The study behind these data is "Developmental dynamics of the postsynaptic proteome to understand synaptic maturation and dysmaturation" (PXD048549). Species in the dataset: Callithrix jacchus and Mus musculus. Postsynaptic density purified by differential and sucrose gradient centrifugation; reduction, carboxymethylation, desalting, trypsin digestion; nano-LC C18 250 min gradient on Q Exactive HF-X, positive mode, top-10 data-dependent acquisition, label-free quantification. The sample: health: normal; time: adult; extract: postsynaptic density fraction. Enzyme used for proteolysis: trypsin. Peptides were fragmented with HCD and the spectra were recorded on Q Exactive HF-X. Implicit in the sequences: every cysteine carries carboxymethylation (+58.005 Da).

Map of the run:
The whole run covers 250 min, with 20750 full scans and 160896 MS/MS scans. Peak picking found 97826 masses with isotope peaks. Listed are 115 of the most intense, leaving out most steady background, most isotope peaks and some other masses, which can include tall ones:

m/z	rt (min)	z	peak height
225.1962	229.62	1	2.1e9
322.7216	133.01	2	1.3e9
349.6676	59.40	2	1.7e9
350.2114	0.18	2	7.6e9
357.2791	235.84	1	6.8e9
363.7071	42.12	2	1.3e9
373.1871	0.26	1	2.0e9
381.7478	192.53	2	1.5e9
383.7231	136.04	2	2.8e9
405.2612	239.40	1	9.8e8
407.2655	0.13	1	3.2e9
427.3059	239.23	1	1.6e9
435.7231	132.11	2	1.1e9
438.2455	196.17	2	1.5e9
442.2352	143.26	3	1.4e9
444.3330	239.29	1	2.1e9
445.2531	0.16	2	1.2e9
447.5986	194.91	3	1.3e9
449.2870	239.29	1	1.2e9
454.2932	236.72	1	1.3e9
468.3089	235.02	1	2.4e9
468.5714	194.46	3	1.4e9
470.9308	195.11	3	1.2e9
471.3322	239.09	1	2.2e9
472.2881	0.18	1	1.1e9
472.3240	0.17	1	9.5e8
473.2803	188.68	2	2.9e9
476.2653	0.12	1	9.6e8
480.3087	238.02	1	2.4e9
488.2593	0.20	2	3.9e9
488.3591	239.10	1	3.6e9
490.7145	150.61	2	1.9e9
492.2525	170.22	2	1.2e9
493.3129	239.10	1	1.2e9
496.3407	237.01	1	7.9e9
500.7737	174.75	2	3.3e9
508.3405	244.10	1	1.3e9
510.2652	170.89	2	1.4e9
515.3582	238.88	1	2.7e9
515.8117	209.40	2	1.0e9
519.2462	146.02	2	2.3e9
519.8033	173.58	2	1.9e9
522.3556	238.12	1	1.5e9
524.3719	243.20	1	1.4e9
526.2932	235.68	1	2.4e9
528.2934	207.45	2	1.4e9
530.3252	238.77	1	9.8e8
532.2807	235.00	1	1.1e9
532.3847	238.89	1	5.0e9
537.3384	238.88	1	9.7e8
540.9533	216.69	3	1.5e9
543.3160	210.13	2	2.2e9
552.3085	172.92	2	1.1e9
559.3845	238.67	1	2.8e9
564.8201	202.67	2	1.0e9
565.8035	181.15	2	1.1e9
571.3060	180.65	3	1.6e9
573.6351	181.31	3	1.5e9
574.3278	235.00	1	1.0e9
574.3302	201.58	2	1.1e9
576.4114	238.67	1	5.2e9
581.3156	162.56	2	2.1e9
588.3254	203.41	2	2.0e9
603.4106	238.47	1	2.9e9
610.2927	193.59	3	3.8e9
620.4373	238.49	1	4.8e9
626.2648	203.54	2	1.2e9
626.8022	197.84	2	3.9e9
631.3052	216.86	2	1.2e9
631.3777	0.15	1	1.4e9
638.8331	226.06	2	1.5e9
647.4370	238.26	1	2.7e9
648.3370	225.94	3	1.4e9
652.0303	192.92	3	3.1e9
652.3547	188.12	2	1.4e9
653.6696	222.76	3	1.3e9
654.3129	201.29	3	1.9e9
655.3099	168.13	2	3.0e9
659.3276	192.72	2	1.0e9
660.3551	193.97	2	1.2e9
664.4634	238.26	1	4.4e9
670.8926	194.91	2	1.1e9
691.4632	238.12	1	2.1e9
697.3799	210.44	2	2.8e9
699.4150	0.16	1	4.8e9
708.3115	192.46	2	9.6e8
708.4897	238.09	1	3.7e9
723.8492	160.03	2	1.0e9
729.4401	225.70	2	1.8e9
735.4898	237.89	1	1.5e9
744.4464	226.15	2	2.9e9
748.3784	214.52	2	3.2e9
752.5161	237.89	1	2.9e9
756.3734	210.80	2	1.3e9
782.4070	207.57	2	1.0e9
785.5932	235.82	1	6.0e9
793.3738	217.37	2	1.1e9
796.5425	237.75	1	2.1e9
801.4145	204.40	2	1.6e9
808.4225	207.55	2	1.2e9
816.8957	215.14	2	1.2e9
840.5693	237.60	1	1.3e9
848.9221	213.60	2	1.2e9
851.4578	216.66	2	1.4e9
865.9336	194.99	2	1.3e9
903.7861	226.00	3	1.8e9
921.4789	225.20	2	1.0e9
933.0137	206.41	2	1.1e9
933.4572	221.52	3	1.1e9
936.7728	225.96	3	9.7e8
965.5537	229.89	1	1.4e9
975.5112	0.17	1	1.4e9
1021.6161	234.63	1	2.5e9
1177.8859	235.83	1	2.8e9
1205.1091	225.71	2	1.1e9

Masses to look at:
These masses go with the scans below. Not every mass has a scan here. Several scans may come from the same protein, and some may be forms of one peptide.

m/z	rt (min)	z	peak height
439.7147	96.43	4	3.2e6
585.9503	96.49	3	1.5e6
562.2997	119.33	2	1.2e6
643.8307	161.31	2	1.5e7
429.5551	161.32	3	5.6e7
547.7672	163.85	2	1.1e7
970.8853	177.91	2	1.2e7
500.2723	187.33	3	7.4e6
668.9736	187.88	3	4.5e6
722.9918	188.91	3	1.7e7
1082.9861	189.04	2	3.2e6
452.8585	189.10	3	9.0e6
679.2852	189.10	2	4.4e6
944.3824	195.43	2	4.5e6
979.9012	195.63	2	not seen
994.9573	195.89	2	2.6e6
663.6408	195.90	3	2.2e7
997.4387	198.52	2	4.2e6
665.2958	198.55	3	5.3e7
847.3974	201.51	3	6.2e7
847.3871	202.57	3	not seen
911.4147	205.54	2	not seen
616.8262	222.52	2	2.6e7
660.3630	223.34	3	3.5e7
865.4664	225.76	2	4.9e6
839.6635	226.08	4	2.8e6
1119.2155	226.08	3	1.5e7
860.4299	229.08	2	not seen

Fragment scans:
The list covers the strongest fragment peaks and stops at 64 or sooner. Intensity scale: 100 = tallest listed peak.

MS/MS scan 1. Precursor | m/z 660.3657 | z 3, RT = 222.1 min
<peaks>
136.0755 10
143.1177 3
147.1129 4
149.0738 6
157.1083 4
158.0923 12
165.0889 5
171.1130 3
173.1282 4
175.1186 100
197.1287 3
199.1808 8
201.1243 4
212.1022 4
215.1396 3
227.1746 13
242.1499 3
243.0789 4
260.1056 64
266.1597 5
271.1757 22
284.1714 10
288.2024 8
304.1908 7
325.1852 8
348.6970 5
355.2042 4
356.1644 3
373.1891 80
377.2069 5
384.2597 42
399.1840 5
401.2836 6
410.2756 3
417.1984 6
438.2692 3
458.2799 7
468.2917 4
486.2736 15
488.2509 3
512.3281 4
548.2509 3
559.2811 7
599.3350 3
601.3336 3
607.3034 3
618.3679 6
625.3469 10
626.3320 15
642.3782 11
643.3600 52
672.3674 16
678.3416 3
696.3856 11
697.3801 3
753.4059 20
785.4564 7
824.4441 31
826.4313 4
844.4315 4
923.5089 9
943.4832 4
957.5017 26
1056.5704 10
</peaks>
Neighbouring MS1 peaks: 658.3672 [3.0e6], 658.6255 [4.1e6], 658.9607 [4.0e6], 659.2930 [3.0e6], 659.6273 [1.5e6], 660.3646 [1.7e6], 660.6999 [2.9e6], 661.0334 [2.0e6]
Matched peaks: 147.1129 -> y1, 284.1714 -> y2, 355.2042 -> y3, 468.2917 -> y4, 599.3350 -> y5, 696.3856 -> y6, 348.6970 -> y6^2, 753.4059 -> y7, 377.2069 -> y7^2, 824.4441 -> y8, 923.5089 -> y9, 325.1852 -> b3, 438.2692 -> b4, 601.3336 -> b5, 672.3674 -> b6, 785.4564 -> b7, 957.5017 -> b9, 1056.5704 -> b10, 266.1597 -> y2-H2O, 410.2756 -> a4, 242.1499 -> internal AIG, 488.2509 -> internal PNIY, 136.0755 -> imm. Y
Candidates, best first:
- IPNIYAIGDVVAGPMLAHK | high, 99%
Source protein: Dihydrolipoyl dehydrogenase (DLD, U3DXC0)

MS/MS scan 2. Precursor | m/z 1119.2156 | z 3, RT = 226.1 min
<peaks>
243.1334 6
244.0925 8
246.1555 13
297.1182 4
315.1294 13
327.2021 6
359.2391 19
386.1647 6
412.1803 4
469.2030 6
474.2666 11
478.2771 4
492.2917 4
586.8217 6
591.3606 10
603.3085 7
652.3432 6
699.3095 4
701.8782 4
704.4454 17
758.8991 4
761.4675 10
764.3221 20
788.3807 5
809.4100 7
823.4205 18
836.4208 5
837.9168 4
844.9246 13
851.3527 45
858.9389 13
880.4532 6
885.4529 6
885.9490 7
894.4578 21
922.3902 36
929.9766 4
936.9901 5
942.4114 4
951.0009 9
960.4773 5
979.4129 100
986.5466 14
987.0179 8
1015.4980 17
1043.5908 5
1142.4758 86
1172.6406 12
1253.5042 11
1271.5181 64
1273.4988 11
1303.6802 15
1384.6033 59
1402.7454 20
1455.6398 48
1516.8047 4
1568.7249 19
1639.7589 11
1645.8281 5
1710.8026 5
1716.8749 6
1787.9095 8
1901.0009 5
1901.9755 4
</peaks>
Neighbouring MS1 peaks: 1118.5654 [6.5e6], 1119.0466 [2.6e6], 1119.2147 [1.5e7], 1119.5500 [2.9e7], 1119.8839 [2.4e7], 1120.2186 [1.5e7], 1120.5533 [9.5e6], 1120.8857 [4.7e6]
Matched peaks: 246.1555 -> y2, 359.2391 -> y3, 474.2666 -> y4, 603.3085 -> y5, 764.3221 -> y6, 851.3527 -> y7, 922.3902 -> y8, 979.4129 -> y9, 1142.4758 -> y10, 1271.5181 -> y11, 1384.6033 -> y12, 1455.6398 -> y13, 1568.7249 -> y14, 1639.7589 -> y15, 1710.8026 -> y16, 478.2771 -> b5, 591.3606 -> b6, 704.4454 -> b7, 761.4675 -> b8, 1043.5908 -> b12, 1172.6406 -> b13, 586.8217 -> b13^2, 1303.6802 -> b14, 652.3432 -> b14^2, 1402.7454 -> b15, 701.8782 -> b15^2, 1516.8047 -> b16, 758.8991 -> b16^2, 1645.8281 -> b17, 823.4205 -> b17^2, 1716.8749 -> b18, 858.9389 -> b18^2, 1787.9095 -> b19, 894.4578 -> b19^2, 1901.0009 -> b20, 951.0009 -> b20^2, 1253.5042 -> y11-H2O, 885.4529 -> b19-H2O^2, 885.9490 -> b19-NH3^2, 243.1334 -> internal LE, 244.0925 -> internal NE, 297.1182 -> internal NEA-H2O, 315.1294 -> internal NEA, 327.2021 -> internal AALA, 386.1647 -> internal NEAA, 412.1803 -> internal PGAGE
Candidates, best first:
- VLGAHILGPGAGEMVNEAALALEYGASCEDIAR | high, 99%
Source protein: Dihydrolipoyl dehydrogenase (DLD, U3DXC0)

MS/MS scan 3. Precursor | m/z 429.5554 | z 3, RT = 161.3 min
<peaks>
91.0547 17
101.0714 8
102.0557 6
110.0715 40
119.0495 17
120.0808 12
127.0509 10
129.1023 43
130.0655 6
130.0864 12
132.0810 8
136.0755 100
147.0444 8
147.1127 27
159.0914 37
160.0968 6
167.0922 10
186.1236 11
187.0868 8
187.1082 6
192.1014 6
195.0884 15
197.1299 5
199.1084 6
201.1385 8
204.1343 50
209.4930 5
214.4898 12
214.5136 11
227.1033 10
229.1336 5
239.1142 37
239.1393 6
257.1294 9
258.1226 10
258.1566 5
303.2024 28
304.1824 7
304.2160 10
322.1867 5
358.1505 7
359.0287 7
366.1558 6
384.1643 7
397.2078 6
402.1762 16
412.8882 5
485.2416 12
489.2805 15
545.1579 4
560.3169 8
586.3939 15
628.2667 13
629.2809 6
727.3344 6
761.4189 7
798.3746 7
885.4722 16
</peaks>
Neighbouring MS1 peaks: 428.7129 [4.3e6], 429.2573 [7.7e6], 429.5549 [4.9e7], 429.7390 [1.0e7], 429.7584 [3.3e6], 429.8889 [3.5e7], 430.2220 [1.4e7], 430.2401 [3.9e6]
Matched peaks: 147.1127 -> y1, 204.1343 -> y2, 303.2024 -> y3, 489.2805 -> y4, 560.3169 -> y5, 885.4722 -> y8, 402.1762 -> b3, 628.2667 -> b5, 727.3344 -> b6, 798.3746 -> b7, 129.1023 -> y1-H2O, 130.0864 -> y1-NH3, 186.1236 -> y2-H2O, 187.1082 -> y2-NH3, 384.1643 -> b3-H2O, 199.1084 -> internal PE-CO, 227.1033 -> internal PE, 239.1142 -> internal TH, 258.1226 -> internal AW, 397.2078 -> internal PEVA, 102.0557 -> imm. E, 110.0715 -> imm. H, 136.0755 -> imm. Y, 159.0914 -> imm. W, 160.0968 -> imm. W isotope
Candidates, best first:
- YTHPEVAWVGK | high, 99%
Source protein: Dihydrolipoyl dehydrogenase (DLD, U3DXC0)

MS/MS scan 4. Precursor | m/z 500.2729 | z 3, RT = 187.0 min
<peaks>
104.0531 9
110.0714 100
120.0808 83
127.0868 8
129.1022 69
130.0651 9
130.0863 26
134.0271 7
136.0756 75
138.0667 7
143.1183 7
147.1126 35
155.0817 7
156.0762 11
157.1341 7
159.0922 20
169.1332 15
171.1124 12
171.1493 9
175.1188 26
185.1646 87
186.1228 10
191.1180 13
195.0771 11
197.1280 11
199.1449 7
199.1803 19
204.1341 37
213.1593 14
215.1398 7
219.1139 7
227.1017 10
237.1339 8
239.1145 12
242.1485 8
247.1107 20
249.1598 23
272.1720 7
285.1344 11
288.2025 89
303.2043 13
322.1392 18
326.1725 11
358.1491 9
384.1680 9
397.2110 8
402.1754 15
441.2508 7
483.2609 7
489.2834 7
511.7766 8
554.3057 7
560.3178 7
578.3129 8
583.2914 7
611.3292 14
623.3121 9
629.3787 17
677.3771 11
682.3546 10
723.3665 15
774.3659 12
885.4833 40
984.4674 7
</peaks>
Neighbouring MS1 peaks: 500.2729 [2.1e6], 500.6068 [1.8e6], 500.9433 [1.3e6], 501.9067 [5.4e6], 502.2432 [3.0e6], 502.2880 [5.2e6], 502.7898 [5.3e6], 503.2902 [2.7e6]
Against scan 3, this peptide measures about 212.15 Da heavier. Recurring here: scan 3's y1, y2, y3, y4, y5 and y8.
Matched peaks: 147.1126 -> y1, 204.1341 -> y2, 303.2043 -> y3, 489.2834 -> y4, 560.3178 -> y5, 885.4833 -> y8, 511.7766 -> y9^2, 213.1593 -> b2, 129.1022 -> y1-H2O, 130.0863 -> y1-NH3, 186.1228 -> y2-H2O, 185.1646 -> a2, 326.1725 -> internal PEV, 384.1680 -> internal YTH-H2O, 397.2110 -> internal PEVA, 402.1754 -> internal YTH, 583.2914 -> internal PEVAW, 682.3546 -> internal PEVAWV, 110.0714 -> imm. H, 136.0756 -> imm. Y, 159.0922 -> imm. W
Candidates, best first:
- VIYTHPEVAWVGK | high, 99%
Source protein: Dihydrolipoyl dehydrogenase (DLD, U3DXC0)

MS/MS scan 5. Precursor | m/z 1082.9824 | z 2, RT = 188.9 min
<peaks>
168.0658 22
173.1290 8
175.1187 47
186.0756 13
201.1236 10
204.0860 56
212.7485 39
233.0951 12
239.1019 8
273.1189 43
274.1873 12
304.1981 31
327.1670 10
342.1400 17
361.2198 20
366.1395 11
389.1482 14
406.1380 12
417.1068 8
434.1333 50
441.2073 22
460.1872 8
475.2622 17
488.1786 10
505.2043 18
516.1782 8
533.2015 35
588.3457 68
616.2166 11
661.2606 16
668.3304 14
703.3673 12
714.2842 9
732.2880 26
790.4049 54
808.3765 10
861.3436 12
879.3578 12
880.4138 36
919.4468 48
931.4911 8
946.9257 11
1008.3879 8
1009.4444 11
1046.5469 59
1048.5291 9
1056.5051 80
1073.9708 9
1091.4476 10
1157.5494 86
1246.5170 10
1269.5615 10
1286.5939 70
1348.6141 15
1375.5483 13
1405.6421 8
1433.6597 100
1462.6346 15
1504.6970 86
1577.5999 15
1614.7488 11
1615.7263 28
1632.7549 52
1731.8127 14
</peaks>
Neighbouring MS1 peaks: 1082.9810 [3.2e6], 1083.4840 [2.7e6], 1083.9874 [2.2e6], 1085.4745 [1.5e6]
Matched peaks: 175.1187 -> y1, 274.1873 -> y2, 361.2198 -> y3, 475.2622 -> y4, 588.3457 -> y5, 703.3673 -> y6, 790.4049 -> y7, 919.4468 -> y8, 1056.5051 -> y9, 1157.5494 -> y10, 1286.5939 -> y11, 1433.6597 -> y12, 1504.6970 -> y13, 1632.7549 -> y14, 1731.8127 -> y15, 946.9257 -> y16^2, 273.1189 -> b3, 434.1333 -> b4, 533.2015 -> b5, 661.2606 -> b6, 879.3578 -> b8, 1246.5170 -> b11, 1375.5483 -> b12, 1577.5999 -> b14, 1269.5615 -> y11-NH3, 1614.7488 -> y14-H2O, 1615.7263 -> y14-NH3, 808.3765 -> y14-NH3^2, 417.1068 -> b4-NH3, 516.1782 -> b5-NH3, 714.2842 -> b7-H2O, 1091.4476 -> b10-H2O, 406.1380 -> a4, 505.2043 -> a5, 1073.9708 -> p-H2O^2, 389.1482 -> internal QCV, 460.1872 -> internal CVQA
Candidates, best first:
- SGQCVQAFETHESDINSVR | high, 99%
Source protein: Guanine nucleotide-binding protein subunit beta-5 (GNB5, A0A2R8PDI1)

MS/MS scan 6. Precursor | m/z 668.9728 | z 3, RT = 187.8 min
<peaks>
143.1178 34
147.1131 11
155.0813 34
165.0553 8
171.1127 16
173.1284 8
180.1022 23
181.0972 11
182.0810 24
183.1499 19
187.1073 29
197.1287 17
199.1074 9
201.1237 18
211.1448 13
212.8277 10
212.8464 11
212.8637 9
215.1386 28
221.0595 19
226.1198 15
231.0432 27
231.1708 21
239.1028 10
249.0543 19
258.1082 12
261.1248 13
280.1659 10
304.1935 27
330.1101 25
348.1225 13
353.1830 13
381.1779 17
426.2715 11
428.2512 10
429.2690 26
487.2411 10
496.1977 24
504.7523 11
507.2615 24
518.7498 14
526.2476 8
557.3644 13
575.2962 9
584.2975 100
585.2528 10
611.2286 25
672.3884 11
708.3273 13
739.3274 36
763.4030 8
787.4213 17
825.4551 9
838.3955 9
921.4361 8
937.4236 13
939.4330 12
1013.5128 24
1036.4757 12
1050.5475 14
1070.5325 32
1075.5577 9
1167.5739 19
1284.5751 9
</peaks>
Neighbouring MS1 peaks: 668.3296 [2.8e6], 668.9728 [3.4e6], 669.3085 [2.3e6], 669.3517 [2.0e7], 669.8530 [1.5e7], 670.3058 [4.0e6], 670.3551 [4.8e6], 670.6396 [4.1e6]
Matched peaks: 147.1131 -> y1, 1036.4757 -> y9, 249.0543 -> b2, 348.1225 -> b3, 201.1237 -> y2-NH3, 231.0432 -> b2-H2O, 330.1101 -> b3-H2O, 221.0595 -> a2
Candidates, best first:
- CSVYPLTFDKNENM[+15.9949]AAK | fairly high, 90%
Source protein: Guanine nucleotide-binding protein subunit beta-5 (GNB5, A0A2R8PDI1)

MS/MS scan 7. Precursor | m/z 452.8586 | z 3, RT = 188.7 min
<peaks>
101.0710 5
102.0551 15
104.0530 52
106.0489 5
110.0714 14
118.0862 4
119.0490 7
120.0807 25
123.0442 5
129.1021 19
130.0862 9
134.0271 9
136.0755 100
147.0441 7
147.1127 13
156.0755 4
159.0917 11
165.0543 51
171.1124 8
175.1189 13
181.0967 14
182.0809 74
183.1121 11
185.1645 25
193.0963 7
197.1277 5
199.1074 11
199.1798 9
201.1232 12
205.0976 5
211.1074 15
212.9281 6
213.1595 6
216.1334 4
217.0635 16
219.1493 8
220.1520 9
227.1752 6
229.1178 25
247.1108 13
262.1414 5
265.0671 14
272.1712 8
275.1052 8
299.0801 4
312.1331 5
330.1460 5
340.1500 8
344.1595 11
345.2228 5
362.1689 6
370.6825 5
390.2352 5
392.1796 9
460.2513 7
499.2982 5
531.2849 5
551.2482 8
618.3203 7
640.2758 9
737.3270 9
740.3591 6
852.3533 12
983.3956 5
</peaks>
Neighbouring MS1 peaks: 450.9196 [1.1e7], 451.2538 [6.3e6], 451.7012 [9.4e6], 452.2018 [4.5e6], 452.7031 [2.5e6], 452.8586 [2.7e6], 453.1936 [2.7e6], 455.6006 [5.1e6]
Matched peaks: 147.1127 -> y1, 262.1414 -> y2, 390.2352 -> y3, 551.2482 -> y4, 737.3270 -> y5, 852.3533 -> y6, 983.3956 -> y7, 213.1595 -> b2, 129.1021 -> y1-H2O, 130.0862 -> y1-NH3, 185.1645 -> a2, 104.0530 -> imm. M, 159.0917 -> imm. W
Candidates, best first:
- VLCMDWCKDK | high, 99%
Source protein: Guanine nucleotide-binding protein subunit beta-5 (GNB5, A0A2R8PDI1)

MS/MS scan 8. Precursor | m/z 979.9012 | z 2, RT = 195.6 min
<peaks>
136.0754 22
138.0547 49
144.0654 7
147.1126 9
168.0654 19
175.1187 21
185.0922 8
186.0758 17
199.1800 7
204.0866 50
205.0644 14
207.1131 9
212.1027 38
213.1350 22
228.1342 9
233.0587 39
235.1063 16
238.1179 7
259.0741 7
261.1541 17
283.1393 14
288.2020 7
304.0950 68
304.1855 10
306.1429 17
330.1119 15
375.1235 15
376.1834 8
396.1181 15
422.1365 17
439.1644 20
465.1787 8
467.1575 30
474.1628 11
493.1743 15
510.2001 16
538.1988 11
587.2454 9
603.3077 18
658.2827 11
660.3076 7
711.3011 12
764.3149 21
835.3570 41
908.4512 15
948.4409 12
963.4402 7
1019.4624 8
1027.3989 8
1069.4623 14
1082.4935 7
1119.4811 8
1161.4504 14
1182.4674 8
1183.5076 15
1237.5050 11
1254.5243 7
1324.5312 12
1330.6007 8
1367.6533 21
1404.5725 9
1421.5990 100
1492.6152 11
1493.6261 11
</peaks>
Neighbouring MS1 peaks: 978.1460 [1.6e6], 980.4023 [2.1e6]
Matched peaks: 147.1126 -> y1, 261.1541 -> y2, 376.1834 -> y3, 603.3077 -> y6, 764.3149 -> y7, 835.3570 -> y8, 948.4409 -> y9, 1019.4624 -> y10, 1237.5050 -> y12, 1324.5312 -> y13, 1421.5990 -> y14, 711.3011 -> y14^2, 1492.6152 -> y15, 233.0587 -> b2, 304.0950 -> b3, 467.1575 -> b4, 538.1988 -> b5, 1404.5725 -> y14-NH3, 205.0644 -> a2, 439.1644 -> a4, 510.2001 -> a5, 185.0922 -> internal PS, 207.1131 -> internal AY-CO, 228.1342 -> internal GGL, 235.1063 -> internal AY, 306.1429 -> internal AYA, 396.1181 -> internal CAY, 474.1628 -> internal PSGCA, 587.2454 -> internal PSGCAI, 136.0754 -> imm. Y, 1493.6261 -> y15 isotope
Candidates, best first:
- ACAYAPSGCAIACGGLDNK | high, 99%
Source protein: Guanine nucleotide-binding protein subunit beta-5 (GNB5, A0A2R8PDI1)

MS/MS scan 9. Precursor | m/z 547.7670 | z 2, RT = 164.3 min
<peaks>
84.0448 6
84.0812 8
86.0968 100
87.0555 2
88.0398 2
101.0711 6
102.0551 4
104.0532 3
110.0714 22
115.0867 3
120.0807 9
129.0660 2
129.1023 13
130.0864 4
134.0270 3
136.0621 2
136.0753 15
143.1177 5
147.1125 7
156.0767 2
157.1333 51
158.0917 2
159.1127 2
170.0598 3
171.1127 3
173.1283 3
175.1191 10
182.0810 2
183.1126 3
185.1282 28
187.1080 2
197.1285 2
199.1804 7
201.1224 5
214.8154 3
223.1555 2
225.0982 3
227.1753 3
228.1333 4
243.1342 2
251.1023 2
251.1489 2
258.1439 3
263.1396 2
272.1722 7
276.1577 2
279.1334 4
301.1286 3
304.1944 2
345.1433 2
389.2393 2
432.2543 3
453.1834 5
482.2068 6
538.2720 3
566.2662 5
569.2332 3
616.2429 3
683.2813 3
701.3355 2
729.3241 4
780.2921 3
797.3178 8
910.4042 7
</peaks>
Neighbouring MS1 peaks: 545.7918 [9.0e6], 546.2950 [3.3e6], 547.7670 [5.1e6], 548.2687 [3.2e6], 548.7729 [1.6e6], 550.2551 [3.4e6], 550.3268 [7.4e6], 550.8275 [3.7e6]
Matched peaks: 182.0810 -> y1, 345.1433 -> y2, 482.2068 -> y3, 569.2332 -> y4, 683.2813 -> y5, 797.3178 -> y6, 910.4042 -> y7, 185.1282 -> b2, 780.2921 -> y6-NH3, 157.1333 -> a2, 199.1804 -> internal LL-CO, 225.0982 -> internal SH, 227.1753 -> internal LL, 228.1333 -> internal LN, 301.1286 -> internal HY, 453.1834 -> internal NNSH, 86.0968 -> imm. L/I, 87.0555 -> imm. N, 110.0714 -> imm. H, 136.0753 -> imm. Y
Candidates, best first:
- ALLNNSHYY | high, 99%
Source protein: Dihydrolipoyl dehydrogenase (DLD, U3DXC0)

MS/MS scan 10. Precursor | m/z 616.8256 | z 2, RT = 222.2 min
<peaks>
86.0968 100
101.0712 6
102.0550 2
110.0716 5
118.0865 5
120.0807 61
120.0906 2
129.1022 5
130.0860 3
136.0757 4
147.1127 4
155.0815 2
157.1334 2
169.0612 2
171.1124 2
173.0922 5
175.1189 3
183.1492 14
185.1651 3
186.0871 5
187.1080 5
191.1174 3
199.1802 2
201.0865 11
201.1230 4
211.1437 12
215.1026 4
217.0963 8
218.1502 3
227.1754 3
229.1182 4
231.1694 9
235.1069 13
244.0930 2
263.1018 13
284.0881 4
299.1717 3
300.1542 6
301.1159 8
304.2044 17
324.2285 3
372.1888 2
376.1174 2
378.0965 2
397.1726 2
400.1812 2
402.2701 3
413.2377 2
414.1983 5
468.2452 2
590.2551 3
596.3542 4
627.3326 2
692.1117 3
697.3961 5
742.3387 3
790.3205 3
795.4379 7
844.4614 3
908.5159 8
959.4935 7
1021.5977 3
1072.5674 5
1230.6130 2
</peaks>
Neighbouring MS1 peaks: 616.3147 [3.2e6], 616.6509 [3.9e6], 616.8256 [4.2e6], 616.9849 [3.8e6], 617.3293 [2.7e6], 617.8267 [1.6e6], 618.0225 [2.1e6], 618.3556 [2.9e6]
Matched peaks: 118.0865 -> y1, 231.1694 -> y2, 201.0865 -> b2, 300.1542 -> b3, 413.2377 -> b4, 790.3205 -> b7, 173.0922 -> a2, 376.1174 -> internal CDV, 378.0965 -> internal TCD, 86.0968 -> imm. L/I, 102.0550 -> imm. E
Candidates, best first:
- AEVITCDVLLV | medium, 75%
Source protein: Dihydrolipoyl dehydrogenase (DLD, U3DXC0), if the peptide is right

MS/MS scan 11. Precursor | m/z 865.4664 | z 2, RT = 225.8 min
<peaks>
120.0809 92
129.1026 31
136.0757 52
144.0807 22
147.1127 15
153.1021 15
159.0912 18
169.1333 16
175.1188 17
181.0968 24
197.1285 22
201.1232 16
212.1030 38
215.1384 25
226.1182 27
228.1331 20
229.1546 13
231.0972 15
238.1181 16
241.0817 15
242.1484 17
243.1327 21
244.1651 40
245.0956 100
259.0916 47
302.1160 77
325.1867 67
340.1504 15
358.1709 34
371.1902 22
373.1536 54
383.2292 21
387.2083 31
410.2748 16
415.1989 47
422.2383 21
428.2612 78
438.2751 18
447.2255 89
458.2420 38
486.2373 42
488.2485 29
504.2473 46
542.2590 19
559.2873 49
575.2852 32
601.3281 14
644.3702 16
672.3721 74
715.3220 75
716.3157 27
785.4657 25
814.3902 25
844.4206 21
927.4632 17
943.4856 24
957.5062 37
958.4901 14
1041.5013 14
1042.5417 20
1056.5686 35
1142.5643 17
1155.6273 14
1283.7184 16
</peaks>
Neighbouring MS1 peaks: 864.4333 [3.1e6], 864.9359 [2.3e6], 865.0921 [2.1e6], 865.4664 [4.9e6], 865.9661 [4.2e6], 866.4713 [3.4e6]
Against scan 1, this peptide measures about 249.16 Da lighter. The peaks in common include scan 1's b3, b4, b5, b6, b7, b9 and b10. Moved by the same mass: scan 1's y6 to 447.2255 (y4 here), y7 to 504.2473 (y5 here), y8 to 575.2852 (y6 here).
Matched peaks: 447.2255 -> y4, 504.2473 -> y5, 575.2852 -> y6, 325.1867 -> b3, 438.2751 -> b4, 601.3281 -> b5, 672.3721 -> b6, 785.4657 -> b7, 957.5062 -> b9, 1056.5686 -> b10, 1155.6273 -> b11, 1283.7184 -> b13, 383.2292 -> y4-CH4SO, 927.4632 -> y10-H2O, 410.2748 -> a4, 226.1182 -> internal AGP, 228.1331 -> internal VAG, 242.1484 -> internal AIG, 302.1160 -> internal GPM[+15.9949], 371.1902 -> internal GDVV, 373.1536 -> internal AGPM[+15.9949], 415.1989 -> internal GPM[+15.9949]L, 488.2485 -> internal PNIY, 559.2873 -> internal PNIYA, 136.0757 -> imm. Y
Candidates, best first:
- IPNIYAIGDVVAGPM[+15.9949]LA | high, 99%
Source protein: Dihydrolipoyl dehydrogenase (DLD, U3DXC0)

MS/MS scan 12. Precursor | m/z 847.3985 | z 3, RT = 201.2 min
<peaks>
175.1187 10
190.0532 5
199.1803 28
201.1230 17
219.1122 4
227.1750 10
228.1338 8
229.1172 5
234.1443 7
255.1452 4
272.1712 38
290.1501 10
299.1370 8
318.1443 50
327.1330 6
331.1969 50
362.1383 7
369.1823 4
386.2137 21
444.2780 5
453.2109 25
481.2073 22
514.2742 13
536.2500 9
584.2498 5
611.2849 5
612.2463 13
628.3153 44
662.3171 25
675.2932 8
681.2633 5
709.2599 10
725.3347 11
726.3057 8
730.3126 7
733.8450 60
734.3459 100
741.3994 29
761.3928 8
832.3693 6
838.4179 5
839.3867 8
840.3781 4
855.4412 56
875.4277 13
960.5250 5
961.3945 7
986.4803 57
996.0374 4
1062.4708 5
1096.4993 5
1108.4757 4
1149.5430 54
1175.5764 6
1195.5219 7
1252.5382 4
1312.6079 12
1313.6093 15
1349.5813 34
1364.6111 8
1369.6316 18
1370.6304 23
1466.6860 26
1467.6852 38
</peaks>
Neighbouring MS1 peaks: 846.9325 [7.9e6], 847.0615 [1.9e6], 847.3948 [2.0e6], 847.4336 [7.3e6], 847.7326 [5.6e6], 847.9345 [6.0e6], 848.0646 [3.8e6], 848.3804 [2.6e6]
Matched peaks: 234.1443 -> y2, 331.1969 -> y3, 444.2780 -> y4, 662.3171 -> y6, 761.3928 -> y7, 875.4277 -> y8, 1149.5430 -> y10, 1364.6111 -> y13, 201.1230 -> b2, 362.1383 -> b3, 1062.4708 -> b9, 1175.5764 -> b10, 1096.4993 -> b20-NH3^2
Candidates, best first:
- TVCVEKNETLGGTCLNVGCIPSK as its M+1 isotope | high, 99%
Source protein: Dihydrolipoyl dehydrogenase (DLD, U3DXC0)

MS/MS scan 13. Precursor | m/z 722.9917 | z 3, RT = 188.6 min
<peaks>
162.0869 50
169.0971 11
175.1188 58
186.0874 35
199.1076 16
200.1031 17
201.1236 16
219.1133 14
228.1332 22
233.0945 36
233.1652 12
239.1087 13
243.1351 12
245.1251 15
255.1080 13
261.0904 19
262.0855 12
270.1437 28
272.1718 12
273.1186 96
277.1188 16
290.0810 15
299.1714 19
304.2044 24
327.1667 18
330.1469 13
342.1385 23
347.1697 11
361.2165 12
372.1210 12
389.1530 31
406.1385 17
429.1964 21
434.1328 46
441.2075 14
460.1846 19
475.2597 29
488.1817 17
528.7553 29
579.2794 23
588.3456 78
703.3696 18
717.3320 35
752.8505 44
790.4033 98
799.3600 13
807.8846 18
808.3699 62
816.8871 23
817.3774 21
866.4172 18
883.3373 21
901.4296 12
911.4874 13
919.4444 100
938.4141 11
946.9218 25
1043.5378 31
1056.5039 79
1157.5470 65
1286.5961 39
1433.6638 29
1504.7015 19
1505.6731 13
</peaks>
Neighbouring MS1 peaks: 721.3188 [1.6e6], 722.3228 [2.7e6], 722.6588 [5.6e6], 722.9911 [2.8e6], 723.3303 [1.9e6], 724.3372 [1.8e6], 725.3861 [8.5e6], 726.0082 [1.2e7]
Matched peaks: 175.1188 -> y1, 361.2165 -> y3, 475.2597 -> y4, 588.3456 -> y5, 703.3696 -> y6, 790.4033 -> y7, 919.4444 -> y8, 1056.5039 -> y9, 528.7553 -> y9^2, 1157.5470 -> y10, 579.2794 -> y10^2, 1286.5961 -> y11, 1433.6638 -> y12, 717.3320 -> y12^2, 1504.7015 -> y13, 752.8505 -> y13^2, 816.8871 -> y14^2, 866.4172 -> y15^2, 946.9218 -> y16^2, 273.1186 -> b3, 434.1328 -> b4, 901.4296 -> y8-H2O, 807.8846 -> y14-H2O^2, 808.3699 -> y14-NH3^2, 938.4141 -> y16-NH3^2, 255.1080 -> b3-H2O, 245.1251 -> a3, 406.1385 -> a4, 186.0874 -> internal GQ, 200.1031 -> internal QA, 219.1133 -> internal AF, 228.1332 -> internal VQ, 233.0945 -> internal CV-CO, 261.0904 -> internal CV, 262.0855 -> internal QC-CO, 277.1188 -> internal FE, 290.0810 -> internal QC, 299.1714 -> internal VQA, 347.1697 -> internal QAF, 460.1846 -> internal CVQA
Candidates, best first:
- SGQCVQAFETHESDINSVR as its M+2 isotope | high, 99%
Source protein: Guanine nucleotide-binding protein subunit beta-5 (GNB5, A0A2R8PDI1)

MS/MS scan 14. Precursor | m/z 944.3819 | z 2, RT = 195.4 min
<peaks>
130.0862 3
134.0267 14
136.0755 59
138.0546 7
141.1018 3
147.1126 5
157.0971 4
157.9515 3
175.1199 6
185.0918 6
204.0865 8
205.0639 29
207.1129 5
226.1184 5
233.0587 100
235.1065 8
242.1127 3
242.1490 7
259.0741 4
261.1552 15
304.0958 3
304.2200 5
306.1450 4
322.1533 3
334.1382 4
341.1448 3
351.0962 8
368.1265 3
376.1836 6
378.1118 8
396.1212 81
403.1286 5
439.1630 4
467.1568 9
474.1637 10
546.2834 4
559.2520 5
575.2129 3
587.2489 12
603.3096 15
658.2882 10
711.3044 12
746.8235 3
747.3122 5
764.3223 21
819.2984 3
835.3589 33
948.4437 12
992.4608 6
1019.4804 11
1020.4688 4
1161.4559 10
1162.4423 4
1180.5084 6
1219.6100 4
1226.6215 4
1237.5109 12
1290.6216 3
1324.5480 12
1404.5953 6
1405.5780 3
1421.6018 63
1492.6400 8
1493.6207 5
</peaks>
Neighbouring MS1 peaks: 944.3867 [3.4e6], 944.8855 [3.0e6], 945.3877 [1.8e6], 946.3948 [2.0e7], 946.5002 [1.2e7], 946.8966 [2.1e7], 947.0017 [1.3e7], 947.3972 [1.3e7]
Against scan 8, the neutral mass is about 71.04 Da lighter. Shared peaks include scan 8's y8, y9, y10, y12, y13, y14, y14^2 and y15. Moved by the same mass: that scan's b3 to 233.0587 (b2 here), b4 to 396.1212 (b3 here), b5 to 467.1568 (b4 here).
Matched peaks: 147.1126 -> y1, 261.1552 -> y2, 376.1836 -> y3, 546.2834 -> y5, 603.3096 -> y6, 764.3223 -> y7, 835.3589 -> y8, 948.4437 -> y9, 1019.4804 -> y10, 1237.5109 -> y12, 1324.5480 -> y13, 1421.6018 -> y14, 711.3044 -> y14^2, 1492.6400 -> y15, 746.8235 -> y15^2, 233.0587 -> b2, 396.1212 -> b3, 467.1568 -> b4, 130.0862 -> y1-NH3, 378.1118 -> b3-H2O, 134.0267 -> a1, 205.0639 -> a2, 368.1265 -> a3, 439.1630 -> a4, 157.0971 -> internal PS-CO, 185.0918 -> internal PS, 207.1129 -> internal AY-CO, 235.1065 -> internal AY, 242.1127 -> internal PSG, 306.1450 -> internal AYA, 403.1286 -> internal PSGC, 474.1637 -> internal PSGCA, 587.2489 -> internal PSGCAI, 136.0755 -> imm. Y
Candidates, best first:
- CAYAPSGCAIACGGLDNK | high, 99%
Source protein: Guanine nucleotide-binding protein subunit beta-5 (GNB5, A0A2R8PDI1)

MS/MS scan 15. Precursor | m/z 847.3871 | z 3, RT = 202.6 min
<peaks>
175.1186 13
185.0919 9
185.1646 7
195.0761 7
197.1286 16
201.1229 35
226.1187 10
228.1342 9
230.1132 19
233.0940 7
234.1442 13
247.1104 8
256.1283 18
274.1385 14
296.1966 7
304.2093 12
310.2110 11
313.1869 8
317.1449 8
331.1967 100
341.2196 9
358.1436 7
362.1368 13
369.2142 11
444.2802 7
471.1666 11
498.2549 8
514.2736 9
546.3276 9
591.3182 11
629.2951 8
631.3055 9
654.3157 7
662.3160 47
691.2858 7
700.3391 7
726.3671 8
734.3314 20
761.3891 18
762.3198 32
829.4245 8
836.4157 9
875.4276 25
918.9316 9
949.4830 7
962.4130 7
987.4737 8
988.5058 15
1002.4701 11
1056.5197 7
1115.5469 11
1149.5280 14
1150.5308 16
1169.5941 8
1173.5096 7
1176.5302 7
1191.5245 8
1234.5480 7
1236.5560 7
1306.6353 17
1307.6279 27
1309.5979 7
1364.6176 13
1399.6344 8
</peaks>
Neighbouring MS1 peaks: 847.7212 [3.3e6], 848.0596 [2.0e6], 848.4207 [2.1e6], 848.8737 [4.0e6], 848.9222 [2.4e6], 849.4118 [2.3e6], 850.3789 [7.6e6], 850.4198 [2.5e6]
Matched peaks: 234.1442 -> y2, 331.1967 -> y3, 444.2802 -> y4, 662.3160 -> y6, 761.3891 -> y7, 875.4276 -> y8, 988.5058 -> y9, 1149.5280 -> y10, 1364.6176 -> y13, 201.1229 -> b2, 362.1368 -> b3, 962.4130 -> b8, 313.1869 -> y3-H2O, 228.1342 -> internal LGG, 1150.5308 -> y10 isotope
Candidates, best first:
- TVCVEKN[+0.9840]ETLGGTCLNVGCIPSK | medium, 80%
Source protein: Dihydrolipoyl dehydrogenase (DLD, U3DXC0), if the peptide is right

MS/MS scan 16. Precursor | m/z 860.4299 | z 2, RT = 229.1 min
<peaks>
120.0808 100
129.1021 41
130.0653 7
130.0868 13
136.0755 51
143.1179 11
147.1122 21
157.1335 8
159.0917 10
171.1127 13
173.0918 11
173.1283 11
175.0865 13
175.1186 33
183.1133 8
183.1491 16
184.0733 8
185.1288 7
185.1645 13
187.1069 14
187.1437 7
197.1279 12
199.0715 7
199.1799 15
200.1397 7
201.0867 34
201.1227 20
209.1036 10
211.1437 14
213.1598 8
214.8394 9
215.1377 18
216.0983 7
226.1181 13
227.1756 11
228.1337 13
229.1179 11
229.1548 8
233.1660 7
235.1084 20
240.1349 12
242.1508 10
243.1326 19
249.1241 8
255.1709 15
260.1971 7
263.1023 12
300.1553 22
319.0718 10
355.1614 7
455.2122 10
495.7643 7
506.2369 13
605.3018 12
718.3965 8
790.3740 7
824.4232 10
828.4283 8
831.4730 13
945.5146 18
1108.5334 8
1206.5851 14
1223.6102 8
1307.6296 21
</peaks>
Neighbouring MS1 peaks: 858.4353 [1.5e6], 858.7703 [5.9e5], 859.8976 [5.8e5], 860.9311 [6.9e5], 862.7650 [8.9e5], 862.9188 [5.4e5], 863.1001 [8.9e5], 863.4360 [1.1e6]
Matched peaks: 175.1186 -> y1, 506.2369 -> y4, 605.3018 -> y5, 718.3965 -> y6, 831.4730 -> y7, 1206.5851 -> y10, 1307.6296 -> y11, 201.0867 -> b2, 300.1553 -> b3, 173.0918 -> a2
Candidates, best first:
- AEVITCDVLLVCIGR | fairly high, 90%
Source protein: Dihydrolipoyl dehydrogenase (DLD, U3DXC0)

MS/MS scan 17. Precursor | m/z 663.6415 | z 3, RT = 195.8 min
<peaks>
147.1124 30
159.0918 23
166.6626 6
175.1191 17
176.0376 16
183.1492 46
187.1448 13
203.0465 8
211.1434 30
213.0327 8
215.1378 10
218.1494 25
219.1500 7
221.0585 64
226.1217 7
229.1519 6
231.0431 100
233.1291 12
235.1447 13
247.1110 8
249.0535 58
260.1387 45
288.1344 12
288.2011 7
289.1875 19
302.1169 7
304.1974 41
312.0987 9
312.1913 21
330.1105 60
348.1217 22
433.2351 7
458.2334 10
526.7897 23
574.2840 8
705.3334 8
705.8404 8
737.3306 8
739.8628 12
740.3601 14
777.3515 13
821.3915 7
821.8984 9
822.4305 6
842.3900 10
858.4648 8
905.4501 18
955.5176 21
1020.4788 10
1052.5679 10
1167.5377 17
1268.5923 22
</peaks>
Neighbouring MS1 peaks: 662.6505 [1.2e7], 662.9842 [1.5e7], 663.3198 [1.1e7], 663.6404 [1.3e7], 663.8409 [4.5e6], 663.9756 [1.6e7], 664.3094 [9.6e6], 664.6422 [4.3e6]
Relative to scan 6, this peptide measures about 15.99 Da lighter. Shared peaks include scan 6's b2, b3 and y1. Shifted by that mass: scan 6's y9 to 1020.4788.
Matched peaks: 147.1124 -> y1, 218.1494 -> y2, 289.1875 -> y3, 777.3515 -> y7, 905.4501 -> y8, 1020.4788 -> y9, 1167.5377 -> y10, 1268.5923 -> y11, 739.8628 -> y13^2, 821.3915 -> y14^2, 249.0535 -> b2, 348.1217 -> b3, 231.0431 -> b2-H2O, 330.1105 -> b3-H2O, 221.0585 -> a2, 183.1492 -> internal PL-CO, 187.1448 -> internal LT-CO, 211.1434 -> internal PL, 215.1378 -> internal LT, 312.1913 -> internal PLT, 574.2840 -> internal PLTFD, 219.1500 -> y2 isotope, 740.3601 -> y13^2 isotope, 821.8984 -> y14^2 isotope
Candidates, best first:
- CSVYPLTFDKNENMAAK | high, 99%
Source protein: Guanine nucleotide-binding protein subunit beta-5 (GNB5, A0A2R8PDI1)

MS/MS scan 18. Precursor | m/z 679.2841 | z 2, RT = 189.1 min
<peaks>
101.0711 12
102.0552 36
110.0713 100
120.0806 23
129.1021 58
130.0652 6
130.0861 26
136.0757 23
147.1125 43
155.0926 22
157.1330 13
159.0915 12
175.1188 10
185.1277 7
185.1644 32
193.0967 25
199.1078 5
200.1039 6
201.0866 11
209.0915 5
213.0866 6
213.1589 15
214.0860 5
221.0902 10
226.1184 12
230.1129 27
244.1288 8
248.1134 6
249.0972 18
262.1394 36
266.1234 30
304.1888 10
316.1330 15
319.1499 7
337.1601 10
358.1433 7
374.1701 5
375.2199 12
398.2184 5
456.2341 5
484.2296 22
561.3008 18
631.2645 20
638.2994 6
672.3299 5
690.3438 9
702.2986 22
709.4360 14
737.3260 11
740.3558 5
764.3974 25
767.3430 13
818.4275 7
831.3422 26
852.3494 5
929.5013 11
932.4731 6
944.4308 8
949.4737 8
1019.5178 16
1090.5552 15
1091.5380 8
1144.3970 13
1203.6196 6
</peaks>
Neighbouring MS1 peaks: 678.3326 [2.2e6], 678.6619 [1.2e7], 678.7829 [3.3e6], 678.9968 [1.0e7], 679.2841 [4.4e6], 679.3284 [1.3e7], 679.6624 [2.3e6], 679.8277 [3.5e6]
Matched peaks: 147.1125 -> y1, 262.1394 -> y2, 737.3260 -> y5, 852.3494 -> y6, 1144.3970 -> y8, 213.1589 -> b2, 374.1701 -> b3, 129.1021 -> y1-H2O, 130.0861 -> y1-NH3, 244.1288 -> y2-H2O, 185.1644 -> a2, 159.0915 -> imm. W
Candidates, best first:
- VLCMDWCKDK as its M+1 isotope | high, 99%
Source protein: Guanine nucleotide-binding protein subunit beta-5 (GNB5, A0A2R8PDI1)

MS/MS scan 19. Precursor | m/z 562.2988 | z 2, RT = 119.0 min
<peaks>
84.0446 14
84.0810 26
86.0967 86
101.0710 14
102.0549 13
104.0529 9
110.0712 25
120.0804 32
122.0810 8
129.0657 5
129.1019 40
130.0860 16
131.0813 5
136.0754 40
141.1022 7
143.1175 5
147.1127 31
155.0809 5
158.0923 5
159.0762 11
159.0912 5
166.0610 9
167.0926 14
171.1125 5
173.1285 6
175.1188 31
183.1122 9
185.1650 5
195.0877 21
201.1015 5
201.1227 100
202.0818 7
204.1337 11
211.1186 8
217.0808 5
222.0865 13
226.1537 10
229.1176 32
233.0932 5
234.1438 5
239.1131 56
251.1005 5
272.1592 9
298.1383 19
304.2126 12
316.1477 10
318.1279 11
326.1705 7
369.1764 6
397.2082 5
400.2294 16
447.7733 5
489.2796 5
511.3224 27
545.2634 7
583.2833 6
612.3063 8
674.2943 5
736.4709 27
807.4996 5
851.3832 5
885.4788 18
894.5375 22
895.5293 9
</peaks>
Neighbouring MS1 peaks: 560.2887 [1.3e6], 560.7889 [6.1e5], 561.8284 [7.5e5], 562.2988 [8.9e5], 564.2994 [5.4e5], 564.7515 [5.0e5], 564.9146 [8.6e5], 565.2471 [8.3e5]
Against scan 3, this peptide measures about 163.06 Da lighter. Recurring here: that scan's y1, y2, y4 and y8. Moved by the same mass: scan 3's b3 to 239.1131 (b2 here).
Matched peaks: 147.1127 -> y1, 204.1337 -> y2, 489.2796 -> y4, 885.4788 -> y8, 239.1131 -> b2, 129.1019 -> y1-H2O, 130.0860 -> y1-NH3, 211.1186 -> a2, 84.0446 -> imm. E-H2O, 84.0810 -> imm. K-NH3, 102.0549 -> imm. E, 110.0712 -> imm. H, 159.0912 -> imm. W
Candidates, best first:
- THPEVAWVGK | medium, 70%
Source protein: Dihydrolipoyl dehydrogenase (DLD, U3DXC0), if the peptide is right

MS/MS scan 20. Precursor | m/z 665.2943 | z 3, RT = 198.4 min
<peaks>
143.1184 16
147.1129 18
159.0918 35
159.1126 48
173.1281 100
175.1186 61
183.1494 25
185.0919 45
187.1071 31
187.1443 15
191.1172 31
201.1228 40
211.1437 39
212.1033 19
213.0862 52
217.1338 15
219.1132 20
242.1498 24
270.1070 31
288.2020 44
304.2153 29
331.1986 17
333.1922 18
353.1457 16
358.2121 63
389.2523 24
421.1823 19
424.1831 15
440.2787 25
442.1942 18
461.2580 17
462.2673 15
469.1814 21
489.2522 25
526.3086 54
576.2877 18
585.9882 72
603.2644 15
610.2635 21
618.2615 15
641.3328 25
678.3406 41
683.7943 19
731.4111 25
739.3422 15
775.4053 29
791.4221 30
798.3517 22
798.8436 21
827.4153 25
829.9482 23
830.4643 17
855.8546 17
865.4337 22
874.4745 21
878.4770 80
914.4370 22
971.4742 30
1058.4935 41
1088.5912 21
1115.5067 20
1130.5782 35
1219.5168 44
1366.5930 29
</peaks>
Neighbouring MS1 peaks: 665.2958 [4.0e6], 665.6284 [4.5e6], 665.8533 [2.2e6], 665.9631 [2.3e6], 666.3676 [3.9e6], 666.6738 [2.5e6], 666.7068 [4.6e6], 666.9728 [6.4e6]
Matched peaks: 175.1186 -> y1, 288.2020 -> y2, 389.2523 -> y3, 526.3086 -> y4, 641.3328 -> y5, 827.4153 -> y6, 914.4370 -> y7, 971.4742 -> y8, 1058.4935 -> y9, 1219.5168 -> y10, 610.2635 -> y10^2, 1366.5930 -> y11, 683.7943 -> y11^2, 798.3517 -> y14^2, 855.8546 -> y15^2, 603.2644 -> y16^3, 187.1071 -> b2, 159.1126 -> a2, 270.1070 -> internal PDG, 442.1942 -> internal PDGTA, 159.0918 -> imm. W
Candidates, best first:
- VSPDGTAFCSGSWDHTLR | high, 99%
Source protein: Guanine nucleotide-binding protein subunit beta-5 (GNB5, A0A2R8PDI1)

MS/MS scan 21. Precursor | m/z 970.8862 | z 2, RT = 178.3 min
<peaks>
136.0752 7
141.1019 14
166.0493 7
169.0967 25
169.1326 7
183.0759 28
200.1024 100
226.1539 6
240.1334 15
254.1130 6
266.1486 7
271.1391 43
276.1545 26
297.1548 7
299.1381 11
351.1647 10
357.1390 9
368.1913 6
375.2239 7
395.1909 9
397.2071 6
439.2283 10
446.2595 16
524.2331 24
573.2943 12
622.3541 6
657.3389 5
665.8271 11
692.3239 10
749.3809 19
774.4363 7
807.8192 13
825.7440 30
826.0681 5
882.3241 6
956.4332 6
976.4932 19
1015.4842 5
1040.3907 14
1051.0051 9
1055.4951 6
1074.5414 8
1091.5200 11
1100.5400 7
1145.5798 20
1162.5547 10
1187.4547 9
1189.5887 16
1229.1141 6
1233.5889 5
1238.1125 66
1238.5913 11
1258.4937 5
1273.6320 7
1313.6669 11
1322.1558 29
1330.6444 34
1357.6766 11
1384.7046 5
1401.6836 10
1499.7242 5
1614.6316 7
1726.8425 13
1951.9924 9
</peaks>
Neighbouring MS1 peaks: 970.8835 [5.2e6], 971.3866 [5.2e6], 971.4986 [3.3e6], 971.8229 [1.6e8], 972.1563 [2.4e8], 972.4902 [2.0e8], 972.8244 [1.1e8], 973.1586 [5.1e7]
Matched peaks: 882.3241 -> y8, 1040.3907 -> y10, 1187.4547 -> y11, 1258.4937 -> y12, 1614.6316 -> y16, 807.8192 -> y16^2, 299.1381 -> a2, 136.0752 -> imm. Y
Candidates, best first:
- YYPSGDAFASGSDDATCR | fairly high, 90%
Source protein: Guanine nucleotide-binding protein subunit beta-5 (GNB5, A0A2R8PDI1)

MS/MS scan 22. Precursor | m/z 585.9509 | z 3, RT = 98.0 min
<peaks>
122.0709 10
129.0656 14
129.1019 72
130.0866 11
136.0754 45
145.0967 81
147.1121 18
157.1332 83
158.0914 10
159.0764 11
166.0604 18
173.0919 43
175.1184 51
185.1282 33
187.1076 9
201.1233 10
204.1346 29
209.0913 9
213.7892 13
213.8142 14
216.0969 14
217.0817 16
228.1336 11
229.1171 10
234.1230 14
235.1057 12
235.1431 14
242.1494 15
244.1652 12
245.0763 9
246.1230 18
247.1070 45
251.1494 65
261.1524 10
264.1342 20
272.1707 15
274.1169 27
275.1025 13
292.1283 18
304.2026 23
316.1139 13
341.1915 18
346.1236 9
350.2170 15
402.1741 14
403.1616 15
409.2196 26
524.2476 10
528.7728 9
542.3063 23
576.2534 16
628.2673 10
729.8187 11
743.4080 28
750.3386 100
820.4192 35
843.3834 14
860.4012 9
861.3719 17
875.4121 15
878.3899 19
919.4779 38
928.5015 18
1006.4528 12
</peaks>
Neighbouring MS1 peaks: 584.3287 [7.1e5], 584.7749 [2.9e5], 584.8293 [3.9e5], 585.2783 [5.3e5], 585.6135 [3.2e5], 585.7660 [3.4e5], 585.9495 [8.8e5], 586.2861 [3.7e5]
Relative to scan 9, this peptide measures about 661.31 Da heavier. Recurring here: that scan's b2. Moved by the same mass: scan 9's y1 to 843.3834 (y7 here), y2 to 1006.4528 (y8 here).
Matched peaks: 147.1121 -> y1, 204.1346 -> y2, 341.1915 -> y3, 843.3834 -> y7, 1006.4528 -> y8, 729.8187 -> y12^2, 185.1282 -> b2, 129.1019 -> y1-H2O, 130.0866 -> y1-NH3, 187.1076 -> y2-NH3, 157.1332 -> a2, 136.0754 -> imm. Y
Candidates, best first:
- ALLNNSHYYHMAHGK | high, 99%
Source protein: Dihydrolipoyl dehydrogenase (DLD, U3DXC0)

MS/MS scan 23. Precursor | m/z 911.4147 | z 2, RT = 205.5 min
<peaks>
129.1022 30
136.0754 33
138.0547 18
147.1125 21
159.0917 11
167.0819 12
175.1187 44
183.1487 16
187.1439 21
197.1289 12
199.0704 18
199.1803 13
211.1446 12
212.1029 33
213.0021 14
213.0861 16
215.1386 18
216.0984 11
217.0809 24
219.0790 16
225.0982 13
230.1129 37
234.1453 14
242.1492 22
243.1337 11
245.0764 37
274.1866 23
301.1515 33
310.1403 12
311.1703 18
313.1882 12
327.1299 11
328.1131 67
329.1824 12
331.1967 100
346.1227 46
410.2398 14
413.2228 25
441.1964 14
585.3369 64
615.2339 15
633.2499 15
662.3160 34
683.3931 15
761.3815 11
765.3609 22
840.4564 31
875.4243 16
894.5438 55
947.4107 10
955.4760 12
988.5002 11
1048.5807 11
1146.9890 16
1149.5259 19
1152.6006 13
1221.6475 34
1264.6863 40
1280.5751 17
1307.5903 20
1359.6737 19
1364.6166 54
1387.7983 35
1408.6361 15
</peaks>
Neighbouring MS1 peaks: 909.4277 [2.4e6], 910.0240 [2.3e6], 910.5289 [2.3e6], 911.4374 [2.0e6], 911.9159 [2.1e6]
Matched peaks: 147.1125 -> y1, 234.1453 -> y2, 331.1967 -> y3, 662.3160 -> y6, 761.3815 -> y7, 875.4243 -> y8, 1149.5259 -> y10, 1307.5903 -> y12, 1364.6166 -> y13, 947.4107 -> b9, 129.1022 -> y1-H2O, 313.1882 -> y3-H2O, 327.1299 -> b3-H2O, 328.1131 -> b3-NH3, 441.1964 -> b4-NH3, 216.0984 -> a2
Candidates, best first:
- NETLGGTCLNVGCIPSK | fairly high, 90%
Source protein: Dihydrolipoyl dehydrogenase (DLD, U3DXC0)
Likely interfering peptide: LQSVMPLVDPNSPINAK [z=2] - 242.1492 -> b2, 329.1824 -> b3, 840.4564 -> y8, 955.4760 -> y9, 1264.6863 -> y12

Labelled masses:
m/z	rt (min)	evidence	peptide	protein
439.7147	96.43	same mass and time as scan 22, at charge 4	ALLNNSHYYHMAHGK	DLD
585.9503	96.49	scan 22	ALLNNSHYYHMAHGK	DLD
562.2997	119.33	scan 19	THPEVAWVGK (uncertain)	DLD, if the peptide is right
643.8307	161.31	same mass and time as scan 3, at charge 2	YTHPEVAWVGK	DLD
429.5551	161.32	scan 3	YTHPEVAWVGK	DLD
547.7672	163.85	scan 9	ALLNNSHYY	DLD
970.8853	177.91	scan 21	YYPSGDAFASGSDDATCR	GNB5
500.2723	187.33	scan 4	VIYTHPEVAWVGK	DLD
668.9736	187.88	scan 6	CSVYPLTFDKNENM[+15.9949]AAK	GNB5
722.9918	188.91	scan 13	SGQCVQAFETHESDINSVR as its M+2 isotope	GNB5
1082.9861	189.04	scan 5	SGQCVQAFETHESDINSVR	GNB5
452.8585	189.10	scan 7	VLCMDWCKDK	GNB5
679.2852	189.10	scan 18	VLCMDWCKDK as its M+1 isotope	GNB5
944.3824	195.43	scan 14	CAYAPSGCAIACGGLDNK	GNB5
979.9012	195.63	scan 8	ACAYAPSGCAIACGGLDNK	GNB5
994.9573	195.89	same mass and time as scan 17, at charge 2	CSVYPLTFDKNENMAAK	GNB5
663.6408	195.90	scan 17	CSVYPLTFDKNENMAAK	GNB5
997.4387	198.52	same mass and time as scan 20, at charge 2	VSPDGTAFCSGSWDHTLR	GNB5
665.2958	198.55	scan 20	VSPDGTAFCSGSWDHTLR	GNB5
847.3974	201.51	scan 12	TVCVEKNETLGGTCLNVGCIPSK as its M+1 isotope	DLD
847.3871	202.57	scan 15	TVCVEKN[+0.9840]ETLGGTCLNVGCIPSK (uncertain)	DLD, if the peptide is right
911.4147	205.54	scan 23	NETLGGTCLNVGCIPSK	DLD
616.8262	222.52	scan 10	AEVITCDVLLV (uncertain)	DLD, if the peptide is right
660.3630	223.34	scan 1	IPNIYAIGDVVAGPMLAHK	DLD
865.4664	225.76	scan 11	IPNIYAIGDVVAGPM[+15.9949]LA	DLD
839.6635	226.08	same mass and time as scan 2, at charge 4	VLGAHILGPGAGEMVNEAALALEYGASCEDIAR	DLD
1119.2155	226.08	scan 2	VLGAHILGPGAGEMVNEAALALEYGASCEDIAR	DLD
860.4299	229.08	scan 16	AEVITCDVLLVCIGR	DLD

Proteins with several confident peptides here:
- Scans 1, 2, 3, 4, 9, 11, 12, 16, 22 and 23: 10 peptides of Dihydrolipoyl dehydrogenase (DLD, U3DXC0). These scans cover residues 67-104, 301-315, 347-365, 392-404 and 450-482 of its 509 residues. Scans 10, 15 and 19 may belong here too.
- Scans 5, 6, 7, 8, 13, 14, 17, 18, 20 and 21: 7 peptides of Guanine nucleotide-binding protein subunit beta-5 (GNB5, A0A2R8PDI1). These scans cover residues 108-117, 152-187, 270-306 and 375-392 of its 395 residues.